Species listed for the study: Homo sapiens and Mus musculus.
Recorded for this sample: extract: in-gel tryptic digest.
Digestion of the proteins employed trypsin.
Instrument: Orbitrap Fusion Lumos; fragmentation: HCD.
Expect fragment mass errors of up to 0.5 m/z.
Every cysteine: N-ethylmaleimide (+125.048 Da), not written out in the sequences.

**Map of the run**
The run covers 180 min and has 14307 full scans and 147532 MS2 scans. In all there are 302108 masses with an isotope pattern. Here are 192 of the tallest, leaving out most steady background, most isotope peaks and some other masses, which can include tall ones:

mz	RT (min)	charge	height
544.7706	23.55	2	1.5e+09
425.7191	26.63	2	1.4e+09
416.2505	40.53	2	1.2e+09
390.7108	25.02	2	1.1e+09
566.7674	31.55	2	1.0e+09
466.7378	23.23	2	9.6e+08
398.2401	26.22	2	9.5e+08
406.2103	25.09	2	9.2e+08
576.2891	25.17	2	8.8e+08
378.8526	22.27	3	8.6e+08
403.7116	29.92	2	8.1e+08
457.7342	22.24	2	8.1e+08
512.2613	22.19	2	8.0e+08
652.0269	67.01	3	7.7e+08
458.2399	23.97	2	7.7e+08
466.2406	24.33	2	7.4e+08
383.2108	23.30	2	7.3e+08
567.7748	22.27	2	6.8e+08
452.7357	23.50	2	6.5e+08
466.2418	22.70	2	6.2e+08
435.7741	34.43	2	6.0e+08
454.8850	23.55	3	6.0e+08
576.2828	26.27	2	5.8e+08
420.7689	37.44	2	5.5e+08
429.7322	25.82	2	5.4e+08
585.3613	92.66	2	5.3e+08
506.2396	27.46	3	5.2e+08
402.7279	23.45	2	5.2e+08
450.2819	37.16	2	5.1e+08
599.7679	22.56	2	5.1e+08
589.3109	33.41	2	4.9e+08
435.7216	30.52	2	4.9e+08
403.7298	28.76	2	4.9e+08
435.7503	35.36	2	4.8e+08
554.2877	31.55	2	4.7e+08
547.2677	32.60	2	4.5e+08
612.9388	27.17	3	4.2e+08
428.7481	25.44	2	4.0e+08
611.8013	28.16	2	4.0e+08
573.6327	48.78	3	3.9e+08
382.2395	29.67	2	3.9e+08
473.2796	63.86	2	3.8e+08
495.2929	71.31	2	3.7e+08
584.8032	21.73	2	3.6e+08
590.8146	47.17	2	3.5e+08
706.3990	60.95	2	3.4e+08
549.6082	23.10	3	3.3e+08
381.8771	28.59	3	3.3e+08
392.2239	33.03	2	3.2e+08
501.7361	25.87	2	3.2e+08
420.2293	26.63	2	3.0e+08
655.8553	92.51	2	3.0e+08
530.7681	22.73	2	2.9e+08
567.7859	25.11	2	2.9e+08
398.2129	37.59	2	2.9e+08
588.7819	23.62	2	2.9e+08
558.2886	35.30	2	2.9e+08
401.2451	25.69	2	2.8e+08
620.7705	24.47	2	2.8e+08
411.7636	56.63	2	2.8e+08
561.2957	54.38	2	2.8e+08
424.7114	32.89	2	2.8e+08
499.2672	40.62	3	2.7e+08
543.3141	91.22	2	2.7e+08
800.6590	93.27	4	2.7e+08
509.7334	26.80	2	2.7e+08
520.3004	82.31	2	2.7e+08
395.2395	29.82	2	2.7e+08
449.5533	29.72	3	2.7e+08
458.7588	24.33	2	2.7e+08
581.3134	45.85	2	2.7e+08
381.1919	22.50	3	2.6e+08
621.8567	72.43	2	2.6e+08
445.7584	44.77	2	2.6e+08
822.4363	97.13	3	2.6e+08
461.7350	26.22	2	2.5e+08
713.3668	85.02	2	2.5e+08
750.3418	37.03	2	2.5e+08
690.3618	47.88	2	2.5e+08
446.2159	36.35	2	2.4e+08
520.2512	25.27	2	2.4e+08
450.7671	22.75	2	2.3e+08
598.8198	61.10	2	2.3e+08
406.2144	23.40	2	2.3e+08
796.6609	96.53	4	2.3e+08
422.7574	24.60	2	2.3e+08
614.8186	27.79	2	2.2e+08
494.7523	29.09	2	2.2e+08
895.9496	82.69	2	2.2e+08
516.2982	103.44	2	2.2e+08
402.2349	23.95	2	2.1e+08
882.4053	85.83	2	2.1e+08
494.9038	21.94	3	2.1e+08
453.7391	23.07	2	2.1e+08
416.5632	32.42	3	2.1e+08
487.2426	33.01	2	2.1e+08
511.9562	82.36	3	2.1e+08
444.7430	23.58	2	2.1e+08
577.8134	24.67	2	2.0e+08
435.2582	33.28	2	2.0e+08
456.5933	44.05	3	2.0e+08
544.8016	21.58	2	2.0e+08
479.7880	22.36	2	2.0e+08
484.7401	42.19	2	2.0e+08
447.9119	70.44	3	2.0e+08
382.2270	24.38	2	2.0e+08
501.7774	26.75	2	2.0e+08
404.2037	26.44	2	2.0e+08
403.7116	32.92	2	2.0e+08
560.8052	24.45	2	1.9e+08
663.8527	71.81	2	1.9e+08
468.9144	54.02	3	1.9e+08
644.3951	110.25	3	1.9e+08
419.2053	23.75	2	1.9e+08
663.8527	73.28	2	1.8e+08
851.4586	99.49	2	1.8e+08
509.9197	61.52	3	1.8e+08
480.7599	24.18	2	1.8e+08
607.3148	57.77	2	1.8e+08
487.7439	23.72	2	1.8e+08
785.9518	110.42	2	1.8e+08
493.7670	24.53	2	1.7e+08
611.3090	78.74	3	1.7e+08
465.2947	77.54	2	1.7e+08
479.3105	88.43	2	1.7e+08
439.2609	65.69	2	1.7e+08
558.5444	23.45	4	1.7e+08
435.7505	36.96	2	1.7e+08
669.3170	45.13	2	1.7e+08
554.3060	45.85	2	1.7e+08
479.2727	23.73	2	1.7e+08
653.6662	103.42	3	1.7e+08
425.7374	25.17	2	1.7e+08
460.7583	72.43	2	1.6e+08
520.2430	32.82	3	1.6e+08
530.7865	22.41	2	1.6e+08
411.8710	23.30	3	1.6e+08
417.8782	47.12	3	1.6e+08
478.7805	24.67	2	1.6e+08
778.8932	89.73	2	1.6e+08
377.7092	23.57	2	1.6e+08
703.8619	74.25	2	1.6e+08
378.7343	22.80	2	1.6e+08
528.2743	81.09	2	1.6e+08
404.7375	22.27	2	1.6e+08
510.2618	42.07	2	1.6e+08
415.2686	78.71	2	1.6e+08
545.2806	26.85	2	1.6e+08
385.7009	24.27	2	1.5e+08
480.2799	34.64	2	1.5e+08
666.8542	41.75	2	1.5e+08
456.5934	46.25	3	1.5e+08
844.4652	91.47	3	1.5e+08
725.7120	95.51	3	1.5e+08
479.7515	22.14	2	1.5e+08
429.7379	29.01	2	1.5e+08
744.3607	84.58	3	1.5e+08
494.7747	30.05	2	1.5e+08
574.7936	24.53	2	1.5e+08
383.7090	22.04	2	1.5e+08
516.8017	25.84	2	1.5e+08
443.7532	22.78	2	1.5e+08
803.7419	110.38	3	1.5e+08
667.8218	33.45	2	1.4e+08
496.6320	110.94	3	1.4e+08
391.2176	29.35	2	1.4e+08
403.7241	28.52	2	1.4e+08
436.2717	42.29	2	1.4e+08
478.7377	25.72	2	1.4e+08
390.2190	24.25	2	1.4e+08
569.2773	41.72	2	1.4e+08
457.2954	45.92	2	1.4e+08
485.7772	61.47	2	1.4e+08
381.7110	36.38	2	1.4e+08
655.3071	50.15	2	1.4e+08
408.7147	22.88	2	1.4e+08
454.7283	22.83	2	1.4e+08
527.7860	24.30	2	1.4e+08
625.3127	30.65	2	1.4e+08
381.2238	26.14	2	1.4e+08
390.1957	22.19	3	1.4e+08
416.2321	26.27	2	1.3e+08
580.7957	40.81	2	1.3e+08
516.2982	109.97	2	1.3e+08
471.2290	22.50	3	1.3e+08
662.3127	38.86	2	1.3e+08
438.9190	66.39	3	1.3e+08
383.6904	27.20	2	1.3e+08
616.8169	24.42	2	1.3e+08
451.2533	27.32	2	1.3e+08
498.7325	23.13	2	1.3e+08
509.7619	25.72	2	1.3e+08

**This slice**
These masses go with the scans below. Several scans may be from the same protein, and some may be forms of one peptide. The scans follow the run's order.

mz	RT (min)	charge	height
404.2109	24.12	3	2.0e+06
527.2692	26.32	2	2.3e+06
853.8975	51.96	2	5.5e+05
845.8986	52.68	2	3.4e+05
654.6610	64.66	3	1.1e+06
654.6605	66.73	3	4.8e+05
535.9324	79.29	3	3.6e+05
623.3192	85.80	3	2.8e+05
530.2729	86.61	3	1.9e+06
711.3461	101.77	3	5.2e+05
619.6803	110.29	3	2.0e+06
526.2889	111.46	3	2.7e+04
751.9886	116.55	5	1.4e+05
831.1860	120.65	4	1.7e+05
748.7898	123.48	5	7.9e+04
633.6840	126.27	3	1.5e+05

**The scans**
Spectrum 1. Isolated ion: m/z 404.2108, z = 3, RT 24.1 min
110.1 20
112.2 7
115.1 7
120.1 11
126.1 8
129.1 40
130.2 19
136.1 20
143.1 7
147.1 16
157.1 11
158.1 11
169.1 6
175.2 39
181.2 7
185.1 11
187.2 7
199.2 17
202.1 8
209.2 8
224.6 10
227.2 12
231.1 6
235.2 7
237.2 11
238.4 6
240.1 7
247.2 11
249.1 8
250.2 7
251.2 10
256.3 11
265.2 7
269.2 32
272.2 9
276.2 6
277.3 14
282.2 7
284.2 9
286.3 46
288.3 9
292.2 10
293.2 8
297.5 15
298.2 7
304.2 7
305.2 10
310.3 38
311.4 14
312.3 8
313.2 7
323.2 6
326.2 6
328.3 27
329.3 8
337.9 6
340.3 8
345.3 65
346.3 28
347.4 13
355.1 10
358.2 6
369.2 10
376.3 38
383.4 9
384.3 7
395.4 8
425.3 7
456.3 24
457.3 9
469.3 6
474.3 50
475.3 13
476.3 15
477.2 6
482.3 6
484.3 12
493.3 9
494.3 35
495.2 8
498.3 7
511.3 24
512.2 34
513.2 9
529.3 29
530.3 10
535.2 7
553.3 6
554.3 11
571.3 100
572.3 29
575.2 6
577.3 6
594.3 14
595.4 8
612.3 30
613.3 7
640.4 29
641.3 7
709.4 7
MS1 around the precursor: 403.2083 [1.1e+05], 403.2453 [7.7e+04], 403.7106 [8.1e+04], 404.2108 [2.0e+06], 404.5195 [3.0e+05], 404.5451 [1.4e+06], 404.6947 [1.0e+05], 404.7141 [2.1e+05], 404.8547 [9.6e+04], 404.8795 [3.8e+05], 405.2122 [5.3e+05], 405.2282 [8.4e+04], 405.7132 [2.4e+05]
Plausible peptides: no reliable match

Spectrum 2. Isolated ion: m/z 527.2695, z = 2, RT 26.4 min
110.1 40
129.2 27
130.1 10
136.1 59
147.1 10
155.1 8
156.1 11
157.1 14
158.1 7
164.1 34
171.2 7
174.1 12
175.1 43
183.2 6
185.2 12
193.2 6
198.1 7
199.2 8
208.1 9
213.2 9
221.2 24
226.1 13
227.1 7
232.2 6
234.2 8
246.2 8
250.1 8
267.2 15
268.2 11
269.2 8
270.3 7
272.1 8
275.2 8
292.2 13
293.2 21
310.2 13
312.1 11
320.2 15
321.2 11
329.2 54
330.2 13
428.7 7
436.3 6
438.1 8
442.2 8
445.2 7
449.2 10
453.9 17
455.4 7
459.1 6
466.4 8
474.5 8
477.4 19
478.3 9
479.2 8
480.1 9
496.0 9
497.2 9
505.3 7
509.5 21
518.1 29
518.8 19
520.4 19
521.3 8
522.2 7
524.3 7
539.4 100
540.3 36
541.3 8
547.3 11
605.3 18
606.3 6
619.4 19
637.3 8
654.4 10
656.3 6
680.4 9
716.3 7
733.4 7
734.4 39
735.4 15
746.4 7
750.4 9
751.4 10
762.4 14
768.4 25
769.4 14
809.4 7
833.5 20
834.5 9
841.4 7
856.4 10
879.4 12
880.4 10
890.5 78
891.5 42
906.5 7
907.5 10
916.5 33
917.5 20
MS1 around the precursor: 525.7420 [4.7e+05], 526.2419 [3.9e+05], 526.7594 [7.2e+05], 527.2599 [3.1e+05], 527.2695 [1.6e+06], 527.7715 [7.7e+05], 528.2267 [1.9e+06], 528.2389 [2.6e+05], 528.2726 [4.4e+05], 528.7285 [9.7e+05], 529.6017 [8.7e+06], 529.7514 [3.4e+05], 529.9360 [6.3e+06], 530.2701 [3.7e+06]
Plausible peptides:
1) (+26)-HGVESTLER (85%)
Explained peaks:
* 110.1 = immonium H
* 136.1 = a1
* 157.1 = y1-H2O
* 164.1 = b1
* 175.1 = y1
* 193.2 = a2
* 221.2 = b2
* 292.2 = a3
* 320.2 = b3
* 449.2 = b4
* 605.3 = y5
* 606.3 = y5 13C
* 619.4 = b6-H2O
* 637.3 = b6
* 716.3 = y6-H2O
* 734.4 = y6
* 735.4 = y6 13C
* 750.4 = b7
* 833.5 = y7
* 834.5 = y7 13C
* 879.4 = b8
* 890.5 = y8
* 891.5 = y8 13C

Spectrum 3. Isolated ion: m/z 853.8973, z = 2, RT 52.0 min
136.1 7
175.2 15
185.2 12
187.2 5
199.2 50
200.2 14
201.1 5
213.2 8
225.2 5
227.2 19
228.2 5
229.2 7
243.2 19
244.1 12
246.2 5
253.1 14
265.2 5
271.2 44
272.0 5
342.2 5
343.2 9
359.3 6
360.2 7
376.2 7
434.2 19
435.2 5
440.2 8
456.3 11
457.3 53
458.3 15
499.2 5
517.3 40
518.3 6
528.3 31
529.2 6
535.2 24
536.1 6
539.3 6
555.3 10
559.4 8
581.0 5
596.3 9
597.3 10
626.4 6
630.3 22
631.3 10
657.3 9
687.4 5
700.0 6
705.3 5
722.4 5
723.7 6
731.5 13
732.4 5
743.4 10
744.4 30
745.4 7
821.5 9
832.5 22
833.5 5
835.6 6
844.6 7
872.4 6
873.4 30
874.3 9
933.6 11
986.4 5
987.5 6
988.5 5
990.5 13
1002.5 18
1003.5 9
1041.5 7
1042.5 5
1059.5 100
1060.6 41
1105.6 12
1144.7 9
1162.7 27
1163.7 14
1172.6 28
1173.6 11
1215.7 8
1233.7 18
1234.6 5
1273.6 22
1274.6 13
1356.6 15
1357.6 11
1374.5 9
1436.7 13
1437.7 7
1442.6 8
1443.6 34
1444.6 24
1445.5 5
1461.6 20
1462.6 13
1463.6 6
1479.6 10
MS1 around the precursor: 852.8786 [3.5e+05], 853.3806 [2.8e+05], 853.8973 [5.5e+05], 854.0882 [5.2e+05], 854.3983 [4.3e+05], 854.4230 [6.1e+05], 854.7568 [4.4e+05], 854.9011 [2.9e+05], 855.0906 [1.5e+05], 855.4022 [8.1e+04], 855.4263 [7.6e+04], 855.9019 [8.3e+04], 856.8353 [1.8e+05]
Plausible peptides:
1) (ac)-VEYTLGEESEAPGQR (85%)
Explained peaks:
* 136.1 = immonium Y
* 175.2 = y1
* 243.2 = a2
* 253.1 = b2-H2O
* 271.2 = b2
* 342.2 = y3-H2O
* 343.2 = y3-NH3
* 360.2 = y3
* 434.2 = b3
* 435.2 = b3 13C
* 440.2 = y4-NH3
* 457.3 = y4
* 458.3 = y4 13C
* 517.3 = b4-H2O
* 528.3 = y5
* 529.2 = y5 13C
* 535.2 = b4
* 536.1 = b4 13C
* 630.3 = b5-H2O
* 631.3 = b5-H2O 13C
* 657.3 = y6
* 687.4 = b6-H2O
* 705.3 = b6
* 744.4 = y7
* 745.4 = y7 13C
* 873.4 = y8
* 874.3 = y8 13C
* 1002.5 = y9
* 1003.5 = y9 13C
* 1041.5 = y10-H2O
* 1059.5 = y10
* 1060.6 = y10 13C
* 1172.6 = y11
* 1173.6 = y11 13C
* 1273.6 = y12
* 1274.6 = y12 13C
* 1436.7 = y13
* 1437.7 = y13 13C

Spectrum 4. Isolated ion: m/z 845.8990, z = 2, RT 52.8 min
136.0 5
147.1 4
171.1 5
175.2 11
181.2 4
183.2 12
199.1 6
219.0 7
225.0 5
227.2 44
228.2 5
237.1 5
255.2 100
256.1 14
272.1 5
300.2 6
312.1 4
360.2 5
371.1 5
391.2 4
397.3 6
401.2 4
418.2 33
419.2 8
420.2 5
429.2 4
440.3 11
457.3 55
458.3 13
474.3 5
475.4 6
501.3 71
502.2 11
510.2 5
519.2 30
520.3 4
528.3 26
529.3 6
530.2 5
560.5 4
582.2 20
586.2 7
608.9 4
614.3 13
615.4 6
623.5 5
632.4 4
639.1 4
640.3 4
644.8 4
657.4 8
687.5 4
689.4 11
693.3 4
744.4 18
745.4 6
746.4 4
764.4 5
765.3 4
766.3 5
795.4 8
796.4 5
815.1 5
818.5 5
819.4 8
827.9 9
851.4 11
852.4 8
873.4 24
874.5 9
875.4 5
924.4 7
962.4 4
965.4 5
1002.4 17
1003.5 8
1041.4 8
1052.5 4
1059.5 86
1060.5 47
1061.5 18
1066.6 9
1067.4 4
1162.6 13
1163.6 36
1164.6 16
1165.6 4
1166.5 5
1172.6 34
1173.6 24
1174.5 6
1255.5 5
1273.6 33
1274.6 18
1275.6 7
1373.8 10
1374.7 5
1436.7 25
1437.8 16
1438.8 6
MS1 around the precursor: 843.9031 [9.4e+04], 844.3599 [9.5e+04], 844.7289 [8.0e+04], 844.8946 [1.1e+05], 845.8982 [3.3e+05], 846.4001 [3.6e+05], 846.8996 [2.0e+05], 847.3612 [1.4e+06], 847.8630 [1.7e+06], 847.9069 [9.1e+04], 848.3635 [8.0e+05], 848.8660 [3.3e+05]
Against scan 3, the neutral mass is about 16.00 Da lighter. Recurring here: scan 3's y6, y7, y8, y9, y10, y11, y12 and y13. Shifted by that mass: scan 3's b2 to 255.2, b3 to 418.2, b4 to 519.2, b6 to 689.4.
Plausible peptides:
1) (+26)-VEYTLGEESEAPGQR (75%)
Explained peaks:
* 136.0 = immonium Y
* 175.2 = y1
* 227.2 = a2
* 237.1 = b2-H2O
* 255.2 = b2
* 360.2 = y3
* 418.2 = b3
* 419.2 = b3 13C
* 440.3 = y4-NH3
* 457.3 = y4
* 458.3 = y4 13C
* 501.3 = b4-H2O
* 502.2 = b4-H2O 13C
* 510.2 = y5-H2O
* 519.2 = b4
* 520.3 = b4 13C
* 528.3 = y5
* 529.3 = y5 13C
* 614.3 = b5-H2O
* 615.4 = b5-H2O 13C
* 632.4 = b5
* 657.4 = y6
* 689.4 = b6
* 744.4 = y7
* 745.4 = y7 13C
* 818.5 = b7
* 873.4 = y8
* 874.5 = y8 13C
* 1002.4 = y9
* 1003.5 = y9 13C
* 1041.4 = y10-H2O
* 1059.5 = y10
* 1060.5 = y10 13C
* 1163.6 = b10
* 1164.6 = b10 13C
* 1172.6 = y11
* 1173.6 = y11 13C
* 1255.5 = y12-H2O
* 1273.6 = y12
* 1274.6 = y12 13C
* 1436.7 = y13
* 1437.8 = y13 13C

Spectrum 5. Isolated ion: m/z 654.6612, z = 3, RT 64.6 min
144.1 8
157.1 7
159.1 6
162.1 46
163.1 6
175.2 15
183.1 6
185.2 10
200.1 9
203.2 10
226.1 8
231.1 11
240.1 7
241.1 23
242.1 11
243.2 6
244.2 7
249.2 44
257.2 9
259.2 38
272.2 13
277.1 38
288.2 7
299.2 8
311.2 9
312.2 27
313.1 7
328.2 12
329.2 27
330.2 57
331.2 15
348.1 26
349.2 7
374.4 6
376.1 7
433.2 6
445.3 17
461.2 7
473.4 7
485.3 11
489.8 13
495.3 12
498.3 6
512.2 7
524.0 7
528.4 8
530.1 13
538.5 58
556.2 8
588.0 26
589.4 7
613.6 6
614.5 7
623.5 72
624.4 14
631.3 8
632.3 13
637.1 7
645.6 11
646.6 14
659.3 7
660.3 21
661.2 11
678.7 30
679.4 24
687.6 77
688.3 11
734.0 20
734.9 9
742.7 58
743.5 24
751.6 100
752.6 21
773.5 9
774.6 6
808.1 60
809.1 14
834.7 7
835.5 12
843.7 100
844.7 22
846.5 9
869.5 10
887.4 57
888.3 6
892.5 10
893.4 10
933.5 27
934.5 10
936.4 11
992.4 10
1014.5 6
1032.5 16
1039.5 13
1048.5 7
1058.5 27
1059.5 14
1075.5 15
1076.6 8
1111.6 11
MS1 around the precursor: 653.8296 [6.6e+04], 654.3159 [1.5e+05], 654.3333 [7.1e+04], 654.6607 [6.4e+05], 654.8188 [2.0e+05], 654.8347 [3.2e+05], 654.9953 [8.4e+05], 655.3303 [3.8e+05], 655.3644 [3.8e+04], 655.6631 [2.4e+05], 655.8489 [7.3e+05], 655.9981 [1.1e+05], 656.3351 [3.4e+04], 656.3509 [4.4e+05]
Plausible peptides:
1) (ac)-FSALQQAVPTESTDNRR (85%)
Explained peaks:
* 157.1 = y1-H2O
* 162.1 = a1
* 175.2 = y1
* 249.2 = a2
* 259.2 = b2-H2O
* 277.1 = b2
* 330.2 = b3-H2O
* 348.1 = b3
* 433.2 = a4
* 445.3 = y3
* 461.2 = b4
* 489.8 = y8^2
* 538.5 = y9^2
* 588.0 = y10^2
* 589.4 = b5
* 614.5 = y11-H2O^2
* 623.5 = y11^2
* 687.6 = y12^2
* 751.6 = y13^2
* 808.1 = y14^2
* 843.7 = y15^2
* 887.4 = b8 or y16^2
* 1075.5 = y9
* 1076.6 = y9 13C

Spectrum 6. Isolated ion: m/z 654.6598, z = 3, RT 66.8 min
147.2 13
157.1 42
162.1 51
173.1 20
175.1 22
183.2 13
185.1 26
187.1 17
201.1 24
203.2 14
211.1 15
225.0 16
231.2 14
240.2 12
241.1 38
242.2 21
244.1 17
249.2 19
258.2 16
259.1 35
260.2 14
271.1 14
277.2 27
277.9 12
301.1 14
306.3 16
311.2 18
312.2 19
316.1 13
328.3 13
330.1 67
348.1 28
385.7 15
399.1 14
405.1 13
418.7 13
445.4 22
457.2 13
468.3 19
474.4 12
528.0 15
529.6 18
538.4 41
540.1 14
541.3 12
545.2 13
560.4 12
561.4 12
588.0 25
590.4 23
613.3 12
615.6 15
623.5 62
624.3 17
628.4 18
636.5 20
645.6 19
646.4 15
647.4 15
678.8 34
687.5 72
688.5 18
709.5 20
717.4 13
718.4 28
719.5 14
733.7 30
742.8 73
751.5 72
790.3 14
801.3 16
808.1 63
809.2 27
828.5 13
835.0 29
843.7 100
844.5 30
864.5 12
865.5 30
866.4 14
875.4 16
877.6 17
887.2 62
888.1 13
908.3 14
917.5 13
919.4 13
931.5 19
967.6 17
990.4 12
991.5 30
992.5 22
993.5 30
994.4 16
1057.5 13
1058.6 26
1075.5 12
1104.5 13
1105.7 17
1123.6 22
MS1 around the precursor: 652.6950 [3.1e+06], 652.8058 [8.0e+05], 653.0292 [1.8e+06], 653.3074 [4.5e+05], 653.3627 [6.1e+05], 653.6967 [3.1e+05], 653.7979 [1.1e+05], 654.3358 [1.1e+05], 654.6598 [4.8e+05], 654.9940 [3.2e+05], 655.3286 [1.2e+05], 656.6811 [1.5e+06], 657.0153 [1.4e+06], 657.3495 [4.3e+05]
The same precursor as scan 5, but 2 min later. Recurring here: that scan's y9, y9^2, y10^2, y11^2, y12^2, y13^2, y14^2 and y15^2.
Plausible peptides:
1) (ac)-FSALQQAVPTESTDNRR (75%)
Explained peaks:
* 157.1 = y1-H2O
* 162.1 = a1
* 175.1 = y1
* 259.1 = b2-H2O
* 277.2 = b2
* 330.1 = b3-H2O
* 348.1 = b3
* 445.4 = y3
* 538.4 = y9^2
* 560.4 = y4
* 588.0 = y10^2
* 623.5 = y11^2
* 687.5 = y12^2
* 717.4 = b6
* 751.5 = y13^2
* 808.1 = y14^2
* 843.7 = y15^2
* 877.6 = y7
* 887.2 = y16^2 or b8
* 1075.5 = y9

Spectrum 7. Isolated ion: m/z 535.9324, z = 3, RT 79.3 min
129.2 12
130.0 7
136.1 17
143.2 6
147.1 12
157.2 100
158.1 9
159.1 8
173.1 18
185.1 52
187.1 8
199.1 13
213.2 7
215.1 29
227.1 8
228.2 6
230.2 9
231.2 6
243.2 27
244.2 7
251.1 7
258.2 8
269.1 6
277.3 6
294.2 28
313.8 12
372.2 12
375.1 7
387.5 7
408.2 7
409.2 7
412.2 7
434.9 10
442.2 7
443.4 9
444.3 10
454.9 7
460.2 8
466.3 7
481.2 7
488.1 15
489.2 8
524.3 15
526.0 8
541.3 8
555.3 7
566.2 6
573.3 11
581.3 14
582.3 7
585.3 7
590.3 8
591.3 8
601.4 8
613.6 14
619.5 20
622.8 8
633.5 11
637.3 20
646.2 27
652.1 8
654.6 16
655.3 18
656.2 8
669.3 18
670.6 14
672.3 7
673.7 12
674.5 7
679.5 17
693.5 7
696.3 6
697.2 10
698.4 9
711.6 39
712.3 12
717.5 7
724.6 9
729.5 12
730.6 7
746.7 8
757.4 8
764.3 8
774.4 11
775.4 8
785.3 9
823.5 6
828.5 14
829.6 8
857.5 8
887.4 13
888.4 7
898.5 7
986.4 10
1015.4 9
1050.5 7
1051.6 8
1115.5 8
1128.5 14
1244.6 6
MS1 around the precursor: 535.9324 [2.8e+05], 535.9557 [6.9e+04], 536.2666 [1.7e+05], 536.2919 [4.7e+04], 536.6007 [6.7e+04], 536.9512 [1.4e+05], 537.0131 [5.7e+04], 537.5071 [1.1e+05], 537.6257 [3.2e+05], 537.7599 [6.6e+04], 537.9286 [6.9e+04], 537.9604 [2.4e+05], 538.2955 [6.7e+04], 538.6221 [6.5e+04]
Plausible peptides:
1) AIIEEYLHLN(deam)DM(ox)K (98%)
Explained peaks:
* 136.1 = immonium Y
* 147.1 = y1
* 157.2 = a2
* 185.1 = b2
* 294.2 = y2
* 444.3 = y7^2
* 524.3 = y4
* 526.0 = y8^2
* 581.3 = y9-H2O^2
* 590.3 = y9^2 or b10-H2O^2
* 637.3 = y5
* 711.6 = y11^2
* 774.4 = y6
* 887.4 = y7
* 888.4 = y7 13C
* 1050.5 = y8

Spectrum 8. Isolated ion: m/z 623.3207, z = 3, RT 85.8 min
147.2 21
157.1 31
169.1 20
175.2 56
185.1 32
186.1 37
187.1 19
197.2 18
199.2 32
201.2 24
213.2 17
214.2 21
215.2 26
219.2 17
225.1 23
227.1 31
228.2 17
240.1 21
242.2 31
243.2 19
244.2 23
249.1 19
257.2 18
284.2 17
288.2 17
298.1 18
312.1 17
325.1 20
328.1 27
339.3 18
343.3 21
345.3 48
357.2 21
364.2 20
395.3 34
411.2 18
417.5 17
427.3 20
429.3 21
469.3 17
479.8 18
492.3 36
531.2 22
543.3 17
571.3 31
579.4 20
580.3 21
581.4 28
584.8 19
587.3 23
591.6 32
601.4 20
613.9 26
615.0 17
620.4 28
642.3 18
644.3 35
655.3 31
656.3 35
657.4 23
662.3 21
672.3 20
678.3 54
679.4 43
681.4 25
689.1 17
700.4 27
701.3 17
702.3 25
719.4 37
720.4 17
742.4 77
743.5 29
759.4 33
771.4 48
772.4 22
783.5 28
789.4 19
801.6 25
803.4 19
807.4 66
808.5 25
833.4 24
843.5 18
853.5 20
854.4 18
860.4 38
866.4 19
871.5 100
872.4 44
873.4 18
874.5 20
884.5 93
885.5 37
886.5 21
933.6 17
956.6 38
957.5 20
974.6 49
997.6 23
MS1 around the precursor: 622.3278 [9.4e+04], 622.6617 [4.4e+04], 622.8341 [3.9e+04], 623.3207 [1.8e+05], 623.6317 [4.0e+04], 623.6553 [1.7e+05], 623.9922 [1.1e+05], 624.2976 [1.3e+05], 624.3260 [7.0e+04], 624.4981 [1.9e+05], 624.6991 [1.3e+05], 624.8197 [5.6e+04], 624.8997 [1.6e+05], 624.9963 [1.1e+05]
Plausible peptides:
1) AIEKVDDLLESYM(ox)GIR (99%)
Explained peaks:
* 157.1 = a2 or y1-H2O
* 175.2 = y1
* 185.1 = b2
* 288.2 = y2
* 345.3 = y3
* 492.3 = y4
* 655.3 = y5
* 689.1 = b12^2
* 742.4 = y6
* 743.5 = y6 13C
* 771.4 = b7
* 772.4 = b7 13C
* 871.5 = y7
* 872.4 = y7 13C
* 884.5 = b8
* 885.5 = b8 13C
* 997.6 = b9

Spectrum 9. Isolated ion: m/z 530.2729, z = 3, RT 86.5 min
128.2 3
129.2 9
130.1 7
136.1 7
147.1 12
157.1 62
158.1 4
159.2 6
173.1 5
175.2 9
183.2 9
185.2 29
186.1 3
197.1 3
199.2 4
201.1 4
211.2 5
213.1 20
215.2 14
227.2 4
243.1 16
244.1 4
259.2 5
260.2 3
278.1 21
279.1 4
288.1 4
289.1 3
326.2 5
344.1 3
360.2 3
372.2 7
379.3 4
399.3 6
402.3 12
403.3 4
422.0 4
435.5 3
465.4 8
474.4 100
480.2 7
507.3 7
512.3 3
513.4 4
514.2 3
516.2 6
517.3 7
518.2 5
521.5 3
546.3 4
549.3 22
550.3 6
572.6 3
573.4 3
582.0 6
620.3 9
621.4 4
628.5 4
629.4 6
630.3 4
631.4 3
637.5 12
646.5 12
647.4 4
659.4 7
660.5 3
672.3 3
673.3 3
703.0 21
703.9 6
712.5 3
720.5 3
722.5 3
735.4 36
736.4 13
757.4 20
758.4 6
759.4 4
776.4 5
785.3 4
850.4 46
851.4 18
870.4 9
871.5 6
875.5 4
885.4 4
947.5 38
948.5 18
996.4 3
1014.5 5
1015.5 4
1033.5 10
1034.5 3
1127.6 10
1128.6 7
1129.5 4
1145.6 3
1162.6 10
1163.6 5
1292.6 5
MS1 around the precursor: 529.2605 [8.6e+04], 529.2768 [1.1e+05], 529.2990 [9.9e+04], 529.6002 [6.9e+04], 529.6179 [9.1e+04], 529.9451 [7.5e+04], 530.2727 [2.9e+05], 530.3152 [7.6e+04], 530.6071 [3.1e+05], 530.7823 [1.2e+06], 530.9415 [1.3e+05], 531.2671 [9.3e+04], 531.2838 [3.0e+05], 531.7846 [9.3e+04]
Against scan 7, the neutral mass is about 16.98 Da lighter. The peaks in common include that scan's b2 and y1. Moved by the same mass: that scan's y4 to 507.3, y5 to 620.3, y6 to 757.4, y7 to 870.4, y8 to 1033.5.
Plausible peptides:
1) AIIEEYLHLNDMK (99%)
Explained peaks:
* 129.2 = y1-H2O
* 136.1 = immonium Y
* 147.1 = y1
* 157.1 = a2
* 185.2 = b2
* 278.1 = y2
* 379.3 = y6^2
* 507.3 = y4
* 517.3 = y8^2
* 620.3 = y5
* 621.4 = y5 13C
* 637.5 = y10-H2O^2
* 646.5 = y10^2
* 703.0 = y11^2
* 757.4 = y6
* 758.4 = y6 13C
* 870.4 = y7
* 871.5 = y7 13C
* 1033.5 = y8
* 1034.5 = y8 13C
* 1162.6 = y9
* 1163.6 = y9 13C

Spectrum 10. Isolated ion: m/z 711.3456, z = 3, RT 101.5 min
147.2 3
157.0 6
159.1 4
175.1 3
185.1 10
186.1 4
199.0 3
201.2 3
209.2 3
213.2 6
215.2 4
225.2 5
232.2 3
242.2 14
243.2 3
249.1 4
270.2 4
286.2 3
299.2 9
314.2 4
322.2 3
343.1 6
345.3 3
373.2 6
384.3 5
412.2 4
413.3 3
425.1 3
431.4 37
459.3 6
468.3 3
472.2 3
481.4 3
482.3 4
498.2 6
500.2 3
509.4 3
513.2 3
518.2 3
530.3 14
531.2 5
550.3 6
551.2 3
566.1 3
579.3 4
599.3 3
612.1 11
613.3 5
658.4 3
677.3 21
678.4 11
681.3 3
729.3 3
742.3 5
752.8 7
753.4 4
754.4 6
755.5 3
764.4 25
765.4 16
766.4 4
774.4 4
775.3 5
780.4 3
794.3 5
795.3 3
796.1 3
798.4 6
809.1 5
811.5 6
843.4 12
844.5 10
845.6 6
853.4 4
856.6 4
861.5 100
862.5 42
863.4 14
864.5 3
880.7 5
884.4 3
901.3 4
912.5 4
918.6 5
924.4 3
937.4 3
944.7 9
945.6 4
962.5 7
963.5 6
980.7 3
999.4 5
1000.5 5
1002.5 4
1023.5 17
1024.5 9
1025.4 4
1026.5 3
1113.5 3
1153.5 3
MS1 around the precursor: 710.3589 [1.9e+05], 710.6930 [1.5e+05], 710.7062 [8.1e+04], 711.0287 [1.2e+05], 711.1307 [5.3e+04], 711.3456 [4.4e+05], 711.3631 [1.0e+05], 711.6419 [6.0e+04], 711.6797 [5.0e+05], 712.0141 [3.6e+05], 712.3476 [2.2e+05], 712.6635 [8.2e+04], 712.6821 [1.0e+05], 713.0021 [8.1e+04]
Plausible peptides:
1) LQGINCGPDFTPSFANLGR (99%)
Explained peaks:
* 175.1 = y1
* 225.2 = b2-NH3
* 232.2 = y2
* 242.2 = b2
* 299.2 = b3
* 345.3 = y3
* 412.2 = b4
* 431.4 = y8^2
* 459.3 = y4
* 530.3 = y5
* 531.2 = y5 13C
* 677.3 = y6
* 678.4 = y6 13C
* 754.4 = b6
* 755.5 = b6 13C
* 764.4 = y7
* 765.4 = y7 13C
* 843.4 = y8-H2O
* 861.5 = y8
* 862.5 = y8 13C
* 962.5 = y9
* 1023.5 = b9
* 1024.5 = b9 13C

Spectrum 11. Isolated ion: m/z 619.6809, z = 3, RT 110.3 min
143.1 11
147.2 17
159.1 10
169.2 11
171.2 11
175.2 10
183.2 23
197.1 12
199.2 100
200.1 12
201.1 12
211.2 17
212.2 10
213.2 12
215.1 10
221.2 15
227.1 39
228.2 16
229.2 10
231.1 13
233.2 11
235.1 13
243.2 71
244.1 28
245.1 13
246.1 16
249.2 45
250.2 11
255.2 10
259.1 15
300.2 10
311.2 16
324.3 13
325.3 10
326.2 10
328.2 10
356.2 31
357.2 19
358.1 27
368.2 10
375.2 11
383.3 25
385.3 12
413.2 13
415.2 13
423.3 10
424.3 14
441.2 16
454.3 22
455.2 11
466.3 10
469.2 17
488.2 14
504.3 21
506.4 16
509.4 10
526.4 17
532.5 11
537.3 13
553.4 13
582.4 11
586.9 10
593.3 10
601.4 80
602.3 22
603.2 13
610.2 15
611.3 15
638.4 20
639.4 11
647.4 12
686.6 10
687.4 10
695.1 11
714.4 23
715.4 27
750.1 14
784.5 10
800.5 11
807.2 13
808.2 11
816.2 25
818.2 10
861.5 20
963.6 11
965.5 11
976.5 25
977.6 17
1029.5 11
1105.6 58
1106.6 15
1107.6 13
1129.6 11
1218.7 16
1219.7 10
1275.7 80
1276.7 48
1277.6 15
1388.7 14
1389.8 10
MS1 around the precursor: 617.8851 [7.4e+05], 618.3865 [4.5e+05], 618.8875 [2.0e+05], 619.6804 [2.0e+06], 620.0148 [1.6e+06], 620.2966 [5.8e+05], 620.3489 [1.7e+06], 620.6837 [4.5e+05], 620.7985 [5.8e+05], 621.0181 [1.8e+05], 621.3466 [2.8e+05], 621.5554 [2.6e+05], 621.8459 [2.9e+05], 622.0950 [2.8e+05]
Plausible peptides:
1) LLGGQIGLEDFIFAHVK (98%)
Explained peaks:
* 147.2 = y1
* 199.2 = a2
* 227.1 = b2
* 246.1 = y2
* 383.3 = y3
* 454.3 = y4
* 469.2 = b5
* 553.4 = y9^2
* 582.4 = b6
* 601.4 = y5
* 602.3 = y5 13C
* 638.4 = y11^2
* 695.1 = y12^2
* 714.4 = y6
* 816.2 = y15^2
* 861.5 = y7
* 976.5 = y8
* 977.6 = y8 13C
* 1105.6 = y9
* 1106.6 = y9 13C
* 1218.7 = y10
* 1219.7 = y10 13C
* 1275.7 = y11
* 1276.7 = y11 13C
* 1388.7 = y12
* 1389.8 = y12 13C

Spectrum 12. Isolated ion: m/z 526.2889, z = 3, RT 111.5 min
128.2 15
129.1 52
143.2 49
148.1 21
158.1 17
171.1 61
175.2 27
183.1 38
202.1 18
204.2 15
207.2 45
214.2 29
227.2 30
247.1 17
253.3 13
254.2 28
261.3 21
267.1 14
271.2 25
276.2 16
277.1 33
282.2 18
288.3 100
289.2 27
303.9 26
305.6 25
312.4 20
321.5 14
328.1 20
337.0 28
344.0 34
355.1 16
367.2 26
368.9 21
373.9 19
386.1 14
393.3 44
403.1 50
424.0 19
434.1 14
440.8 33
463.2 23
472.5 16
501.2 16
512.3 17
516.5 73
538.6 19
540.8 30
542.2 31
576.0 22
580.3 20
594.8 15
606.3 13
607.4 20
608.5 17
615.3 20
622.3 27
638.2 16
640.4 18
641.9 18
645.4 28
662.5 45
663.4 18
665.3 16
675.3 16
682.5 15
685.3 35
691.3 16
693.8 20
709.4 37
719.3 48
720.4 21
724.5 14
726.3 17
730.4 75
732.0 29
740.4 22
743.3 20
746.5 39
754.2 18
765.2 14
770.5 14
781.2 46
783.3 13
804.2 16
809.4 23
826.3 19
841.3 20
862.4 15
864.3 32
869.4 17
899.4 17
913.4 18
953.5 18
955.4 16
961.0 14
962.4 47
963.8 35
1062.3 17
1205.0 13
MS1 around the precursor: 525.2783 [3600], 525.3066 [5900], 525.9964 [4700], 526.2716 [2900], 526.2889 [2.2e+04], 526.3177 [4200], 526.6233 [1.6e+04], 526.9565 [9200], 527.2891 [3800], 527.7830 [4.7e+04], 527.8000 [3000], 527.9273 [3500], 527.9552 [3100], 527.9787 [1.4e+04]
Plausible peptides:
1) (ac)-IRFM(ox)LQDVLDLR (90%)
Explained peaks:
* 128.2 = a1
* 158.1 = y1-NH3
* 175.2 = y1
* 288.3 = y2
* 386.1 = y3-NH3
* 403.1 = y3
* 516.5 = y4
* 606.3 = b4
* 615.3 = y5
* 645.4 = b10^2
* 719.3 = b5
* 720.4 = b5 13C
* 730.4 = y6
* 962.4 = b7

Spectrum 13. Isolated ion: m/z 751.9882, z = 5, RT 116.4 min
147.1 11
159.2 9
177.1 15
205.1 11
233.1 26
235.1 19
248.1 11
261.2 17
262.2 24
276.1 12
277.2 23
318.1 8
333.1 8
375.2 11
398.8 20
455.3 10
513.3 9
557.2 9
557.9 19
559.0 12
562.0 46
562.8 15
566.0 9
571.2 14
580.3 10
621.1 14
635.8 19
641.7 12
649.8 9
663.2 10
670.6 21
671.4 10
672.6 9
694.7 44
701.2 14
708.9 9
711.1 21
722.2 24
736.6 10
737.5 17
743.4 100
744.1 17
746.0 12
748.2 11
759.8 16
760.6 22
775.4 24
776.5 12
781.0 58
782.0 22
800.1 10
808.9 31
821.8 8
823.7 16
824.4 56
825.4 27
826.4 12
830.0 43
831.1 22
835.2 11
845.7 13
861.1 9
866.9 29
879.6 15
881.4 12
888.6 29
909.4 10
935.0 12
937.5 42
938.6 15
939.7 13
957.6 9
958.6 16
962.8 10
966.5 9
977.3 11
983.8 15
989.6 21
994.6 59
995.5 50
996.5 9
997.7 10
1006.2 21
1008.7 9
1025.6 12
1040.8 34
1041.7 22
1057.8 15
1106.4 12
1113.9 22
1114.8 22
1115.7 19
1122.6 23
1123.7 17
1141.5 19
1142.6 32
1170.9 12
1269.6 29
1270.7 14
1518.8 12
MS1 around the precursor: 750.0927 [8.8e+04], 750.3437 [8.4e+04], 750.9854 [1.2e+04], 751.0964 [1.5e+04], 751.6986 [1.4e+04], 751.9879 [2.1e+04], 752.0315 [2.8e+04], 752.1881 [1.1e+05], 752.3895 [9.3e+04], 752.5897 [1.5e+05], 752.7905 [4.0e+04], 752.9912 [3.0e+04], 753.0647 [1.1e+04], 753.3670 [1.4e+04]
Plausible peptides:
1) YDREFLLGFQFIFASM(ox)QKPEGLPHISDVVLDK (99%)
Explained peaks:
* 147.1 = y1
* 262.2 = y2
* 375.2 = y3
* 513.3 = y9^2
* 562.0 = y10^2
* 708.9 = b11^2
* 743.4 = y20^3
* 775.4 = y7
* 776.5 = y7 13C
* 781.0 = y21^3
* 824.4 = b6
* 825.4 = b6 13C
* 830.0 = y22^3
* 888.6 = y8
* 937.5 = b7
* 938.6 = b7 13C
* 994.6 = b8
* 1025.6 = y9
* 1040.8 = y19^2
* 1122.6 = y10
* 1123.7 = y10 13C
* 1141.5 = b9
* 1170.9 = y21^2
* 1269.6 = b10
* 1270.7 = b10 13C
* 1518.8 = y14

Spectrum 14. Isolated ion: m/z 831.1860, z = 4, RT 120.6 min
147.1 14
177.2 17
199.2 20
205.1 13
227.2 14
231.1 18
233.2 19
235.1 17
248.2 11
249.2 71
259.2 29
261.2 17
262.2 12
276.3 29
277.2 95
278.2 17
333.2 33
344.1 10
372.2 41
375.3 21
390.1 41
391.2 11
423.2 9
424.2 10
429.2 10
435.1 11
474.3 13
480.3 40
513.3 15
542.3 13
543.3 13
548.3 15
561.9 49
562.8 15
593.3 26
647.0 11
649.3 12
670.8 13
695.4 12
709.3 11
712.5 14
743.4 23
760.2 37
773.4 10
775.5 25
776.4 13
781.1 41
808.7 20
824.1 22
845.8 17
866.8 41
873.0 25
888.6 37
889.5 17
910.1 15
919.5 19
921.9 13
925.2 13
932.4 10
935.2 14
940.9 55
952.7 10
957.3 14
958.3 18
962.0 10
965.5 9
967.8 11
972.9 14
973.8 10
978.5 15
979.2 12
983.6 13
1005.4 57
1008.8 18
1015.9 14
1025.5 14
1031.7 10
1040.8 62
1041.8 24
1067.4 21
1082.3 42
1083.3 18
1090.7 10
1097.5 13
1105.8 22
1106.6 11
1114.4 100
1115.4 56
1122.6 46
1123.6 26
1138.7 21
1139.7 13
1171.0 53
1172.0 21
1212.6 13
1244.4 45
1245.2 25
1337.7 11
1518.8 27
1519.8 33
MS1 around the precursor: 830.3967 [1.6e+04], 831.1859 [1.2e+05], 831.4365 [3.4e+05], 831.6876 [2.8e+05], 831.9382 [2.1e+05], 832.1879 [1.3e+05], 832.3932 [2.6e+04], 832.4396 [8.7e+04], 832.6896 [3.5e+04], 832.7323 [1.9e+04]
Against scan 13, the neutral mass is about 434.19 Da lighter. Shared peaks include scan 13's y9^2, y10, y10^2, y14, y19^2, y20^3, y21^2 and y21^3. Shifted by that mass: that scan's b6 to 390.1 (b3 here).
Plausible peptides:
1) EFLLGFQFIFASM(ox)QKPEGLPHISDVVLDK (99%)
Explained peaks:
* 147.1 = y1
* 249.2 = a2
* 259.2 = b2-H2O
* 277.2 = b2
* 372.2 = b3-H2O
* 375.3 = y3
* 390.1 = b3
* 391.2 = b3 13C
* 474.3 = y4
* 513.3 = y9^2
* 542.3 = b5-H2O
* 561.9 = y10^2
* 647.0 = y12^2
* 743.4 = y20^3
* 760.2 = y14^2
* 775.5 = y7
* 776.4 = y7 13C
* 781.1 = y21^3
* 824.1 = y15^2
* 888.6 = y8
* 889.5 = y8 13C
* 940.9 = y25^3
* 965.5 = b8-NH3
* 978.5 = y26^3
* 1005.4 = y18^2
* 1015.9 = b17^2 or y27^3
* 1025.5 = y9
* 1040.8 = y19^2
* 1114.4 = y20^2
* 1122.6 = y10
* 1123.6 = y10 13C
* 1171.0 = y21^2
* 1244.4 = y22^2
* 1518.8 = y14

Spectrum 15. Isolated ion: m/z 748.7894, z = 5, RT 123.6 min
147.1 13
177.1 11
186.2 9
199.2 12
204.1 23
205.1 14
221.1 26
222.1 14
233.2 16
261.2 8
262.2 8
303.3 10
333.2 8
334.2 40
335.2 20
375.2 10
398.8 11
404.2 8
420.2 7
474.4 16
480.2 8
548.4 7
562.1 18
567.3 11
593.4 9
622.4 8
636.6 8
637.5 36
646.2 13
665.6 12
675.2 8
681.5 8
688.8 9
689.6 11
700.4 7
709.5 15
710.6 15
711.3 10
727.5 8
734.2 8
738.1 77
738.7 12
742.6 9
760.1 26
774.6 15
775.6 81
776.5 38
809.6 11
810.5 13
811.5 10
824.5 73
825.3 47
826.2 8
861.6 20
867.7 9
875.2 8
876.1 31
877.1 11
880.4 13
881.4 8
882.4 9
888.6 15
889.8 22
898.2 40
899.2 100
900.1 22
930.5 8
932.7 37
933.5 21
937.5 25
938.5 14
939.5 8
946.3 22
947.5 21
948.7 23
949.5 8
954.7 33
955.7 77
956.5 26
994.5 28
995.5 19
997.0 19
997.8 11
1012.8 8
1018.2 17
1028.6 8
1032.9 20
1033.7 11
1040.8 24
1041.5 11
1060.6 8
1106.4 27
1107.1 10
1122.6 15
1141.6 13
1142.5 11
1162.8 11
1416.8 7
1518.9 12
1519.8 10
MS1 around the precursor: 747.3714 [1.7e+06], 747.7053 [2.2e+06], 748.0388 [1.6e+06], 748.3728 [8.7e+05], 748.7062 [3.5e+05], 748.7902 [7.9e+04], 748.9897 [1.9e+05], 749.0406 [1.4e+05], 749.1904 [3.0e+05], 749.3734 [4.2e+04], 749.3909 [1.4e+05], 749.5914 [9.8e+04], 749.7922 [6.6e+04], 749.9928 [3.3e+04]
Against scan 13, the neutral mass is about 15.99 Da lighter. Shared peaks include scan 13's b8, b9, y1, y3, y8, y10, y10^2 and y14. Shifted by that mass, divided by the ion's charge: that scan's y19^2 to 1032.9, y20^3 to 738.1, y21^2 to 1162.8.
Plausible peptides:
1) YDREFLLGFQFIFASMQKPEGLPHISDVVLDK (99%)
Explained peaks:
* 147.1 = y1
* 261.2 = b2-H2O
* 375.2 = y3
* 474.4 = y4
* 562.1 = y10^2
* 711.3 = b5
* 738.1 = y20^3
* 760.1 = y14^2
* 775.6 = y7 or y21^3
* 824.5 = b6
* 825.3 = b6 13C
* 888.6 = y8
* 937.5 = b7
* 938.5 = b7 13C
* 994.5 = b8
* 995.5 = b8 13C
* 997.0 = y18^2
* 1032.9 = y19^2
* 1106.4 = y20^2
* 1122.6 = y10
* 1141.6 = b9
* 1142.5 = b9 13C
* 1162.8 = y21^2
* 1416.8 = b11
* 1518.9 = y14
* 1519.8 = y14 13C

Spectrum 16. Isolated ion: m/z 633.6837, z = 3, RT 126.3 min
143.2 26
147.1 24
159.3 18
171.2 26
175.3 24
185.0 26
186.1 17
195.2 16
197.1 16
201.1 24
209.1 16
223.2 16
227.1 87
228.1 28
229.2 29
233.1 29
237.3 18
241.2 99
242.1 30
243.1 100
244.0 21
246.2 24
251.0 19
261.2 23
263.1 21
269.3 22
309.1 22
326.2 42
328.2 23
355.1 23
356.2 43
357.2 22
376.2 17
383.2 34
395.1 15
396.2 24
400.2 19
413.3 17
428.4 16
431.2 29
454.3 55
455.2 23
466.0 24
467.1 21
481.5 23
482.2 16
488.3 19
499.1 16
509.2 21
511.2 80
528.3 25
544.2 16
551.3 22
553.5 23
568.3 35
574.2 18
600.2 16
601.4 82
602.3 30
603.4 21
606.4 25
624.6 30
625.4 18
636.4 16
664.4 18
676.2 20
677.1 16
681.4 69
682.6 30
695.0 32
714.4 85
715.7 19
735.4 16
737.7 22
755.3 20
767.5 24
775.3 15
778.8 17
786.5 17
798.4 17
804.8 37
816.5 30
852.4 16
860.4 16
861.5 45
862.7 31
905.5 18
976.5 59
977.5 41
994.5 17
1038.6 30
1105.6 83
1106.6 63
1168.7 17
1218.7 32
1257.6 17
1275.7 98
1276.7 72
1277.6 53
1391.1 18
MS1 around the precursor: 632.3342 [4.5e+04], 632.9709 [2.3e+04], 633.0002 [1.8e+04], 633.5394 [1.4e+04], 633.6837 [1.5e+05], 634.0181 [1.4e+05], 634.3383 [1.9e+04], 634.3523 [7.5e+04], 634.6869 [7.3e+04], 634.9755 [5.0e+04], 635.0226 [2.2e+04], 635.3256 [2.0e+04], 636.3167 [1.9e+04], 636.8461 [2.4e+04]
Plausible peptides:
1) (ac)-LLGGQIGLEDFIFAHVK (40%)
2) (ac)-LLGGQLGLEDFIFAHVK (40%)
Leucine and isoleucine cannot be told apart here.
Explained peaks for the leading candidate:
* 147.1 = y1
* 229.2 = y2-NH3
* 241.2 = a2
* 246.2 = y2
* 269.3 = b2
* 326.2 = b3
* 383.2 = y3 or b4
* 431.2 = y7^2
* 454.3 = y4
* 455.2 = y4 13C
* 511.2 = b5
* 553.5 = y9^2
* 601.4 = y5
* 602.3 = y5 13C
* 664.4 = b7-NH3
* 681.4 = b7
* 682.6 = b7 13C
* 695.0 = y12^2
* 714.4 = y6
* 861.5 = y7
* 905.5 = b9-H2O
* 976.5 = y8
* 977.5 = y8 13C
* 1038.6 = b10
* 1105.6 = y9
* 1106.6 = y9 13C
* 1218.7 = y10
* 1275.7 = y11
* 1276.7 = y11 13C

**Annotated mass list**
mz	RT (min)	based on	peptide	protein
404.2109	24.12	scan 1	no label	-
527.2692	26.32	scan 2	(+26)-HGVESTLER	EIF4G1
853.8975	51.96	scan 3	(ac)-VEYTLGEESEAPGQR	EIF4G1
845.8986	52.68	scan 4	(+26)-VEYTLGEESEAPGQR (uncertain)	EIF4G1, if the peptide is right
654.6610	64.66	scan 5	(ac)-FSALQQAVPTESTDNRR	EIF4G1
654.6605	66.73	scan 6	(ac)-FSALQQAVPTESTDNRR (uncertain)	EIF4G1, if the peptide is right
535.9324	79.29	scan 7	AIIEEYLHLN(deam)DM(ox)K	EIF4G1
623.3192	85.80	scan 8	AIEKVDDLLESYM(ox)GIR	GIPC1
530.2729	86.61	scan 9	AIIEEYLHLNDMK	EIF4G1
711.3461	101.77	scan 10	LQGINCGPDFTPSFANLGR	EIF4G1
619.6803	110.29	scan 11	LLGGQIGLEDFIFAHVK	GIPC1 (or a close relative)
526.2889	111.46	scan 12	(ac)-IRFM(ox)LQDVLDLR	EIF4G1 (or a close relative)
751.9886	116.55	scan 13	YDREFLLGFQFIFASM(ox)QKPEGLPHISDVVLDK	EIF4G1
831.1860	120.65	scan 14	EFLLGFQFIFASM(ox)QKPEGLPHISDVVLDK	EIF4G1
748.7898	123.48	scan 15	YDREFLLGFQFIFASMQKPEGLPHISDVVLDK	EIF4G1
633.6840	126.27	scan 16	(ac)-LLGGQIGLEDFIFAHVK (only a guess)	GIPC1 (or a close relative), if the peptide is right

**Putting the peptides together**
- Scans 2, 3, 5, 7, 9, 10, 12, 13, 14 and 15: 8 peptides of Eukaryotic translation initiation factor 4 gamma 1 (EIF4G1, Q04637, Homo sapiens). These scans cover residues 612-643, 657-675, 975-986, 1123-1139, 1248-1260, 1281-1289 and 1422-1436 of its 1599 residues. 1 of the peptides could also come from a close relative. Scans 4 and 6 may belong here too.
- Scans 8 and 11: 2 peptides of PDZ domain-containing protein GIPC1 (GIPC1, O14908, Homo sapiens). These scans cover residues 112-128 and 264-279 of its 333 residues. 1 of the peptides could also come from a close relative. Scan 16 may belong here too.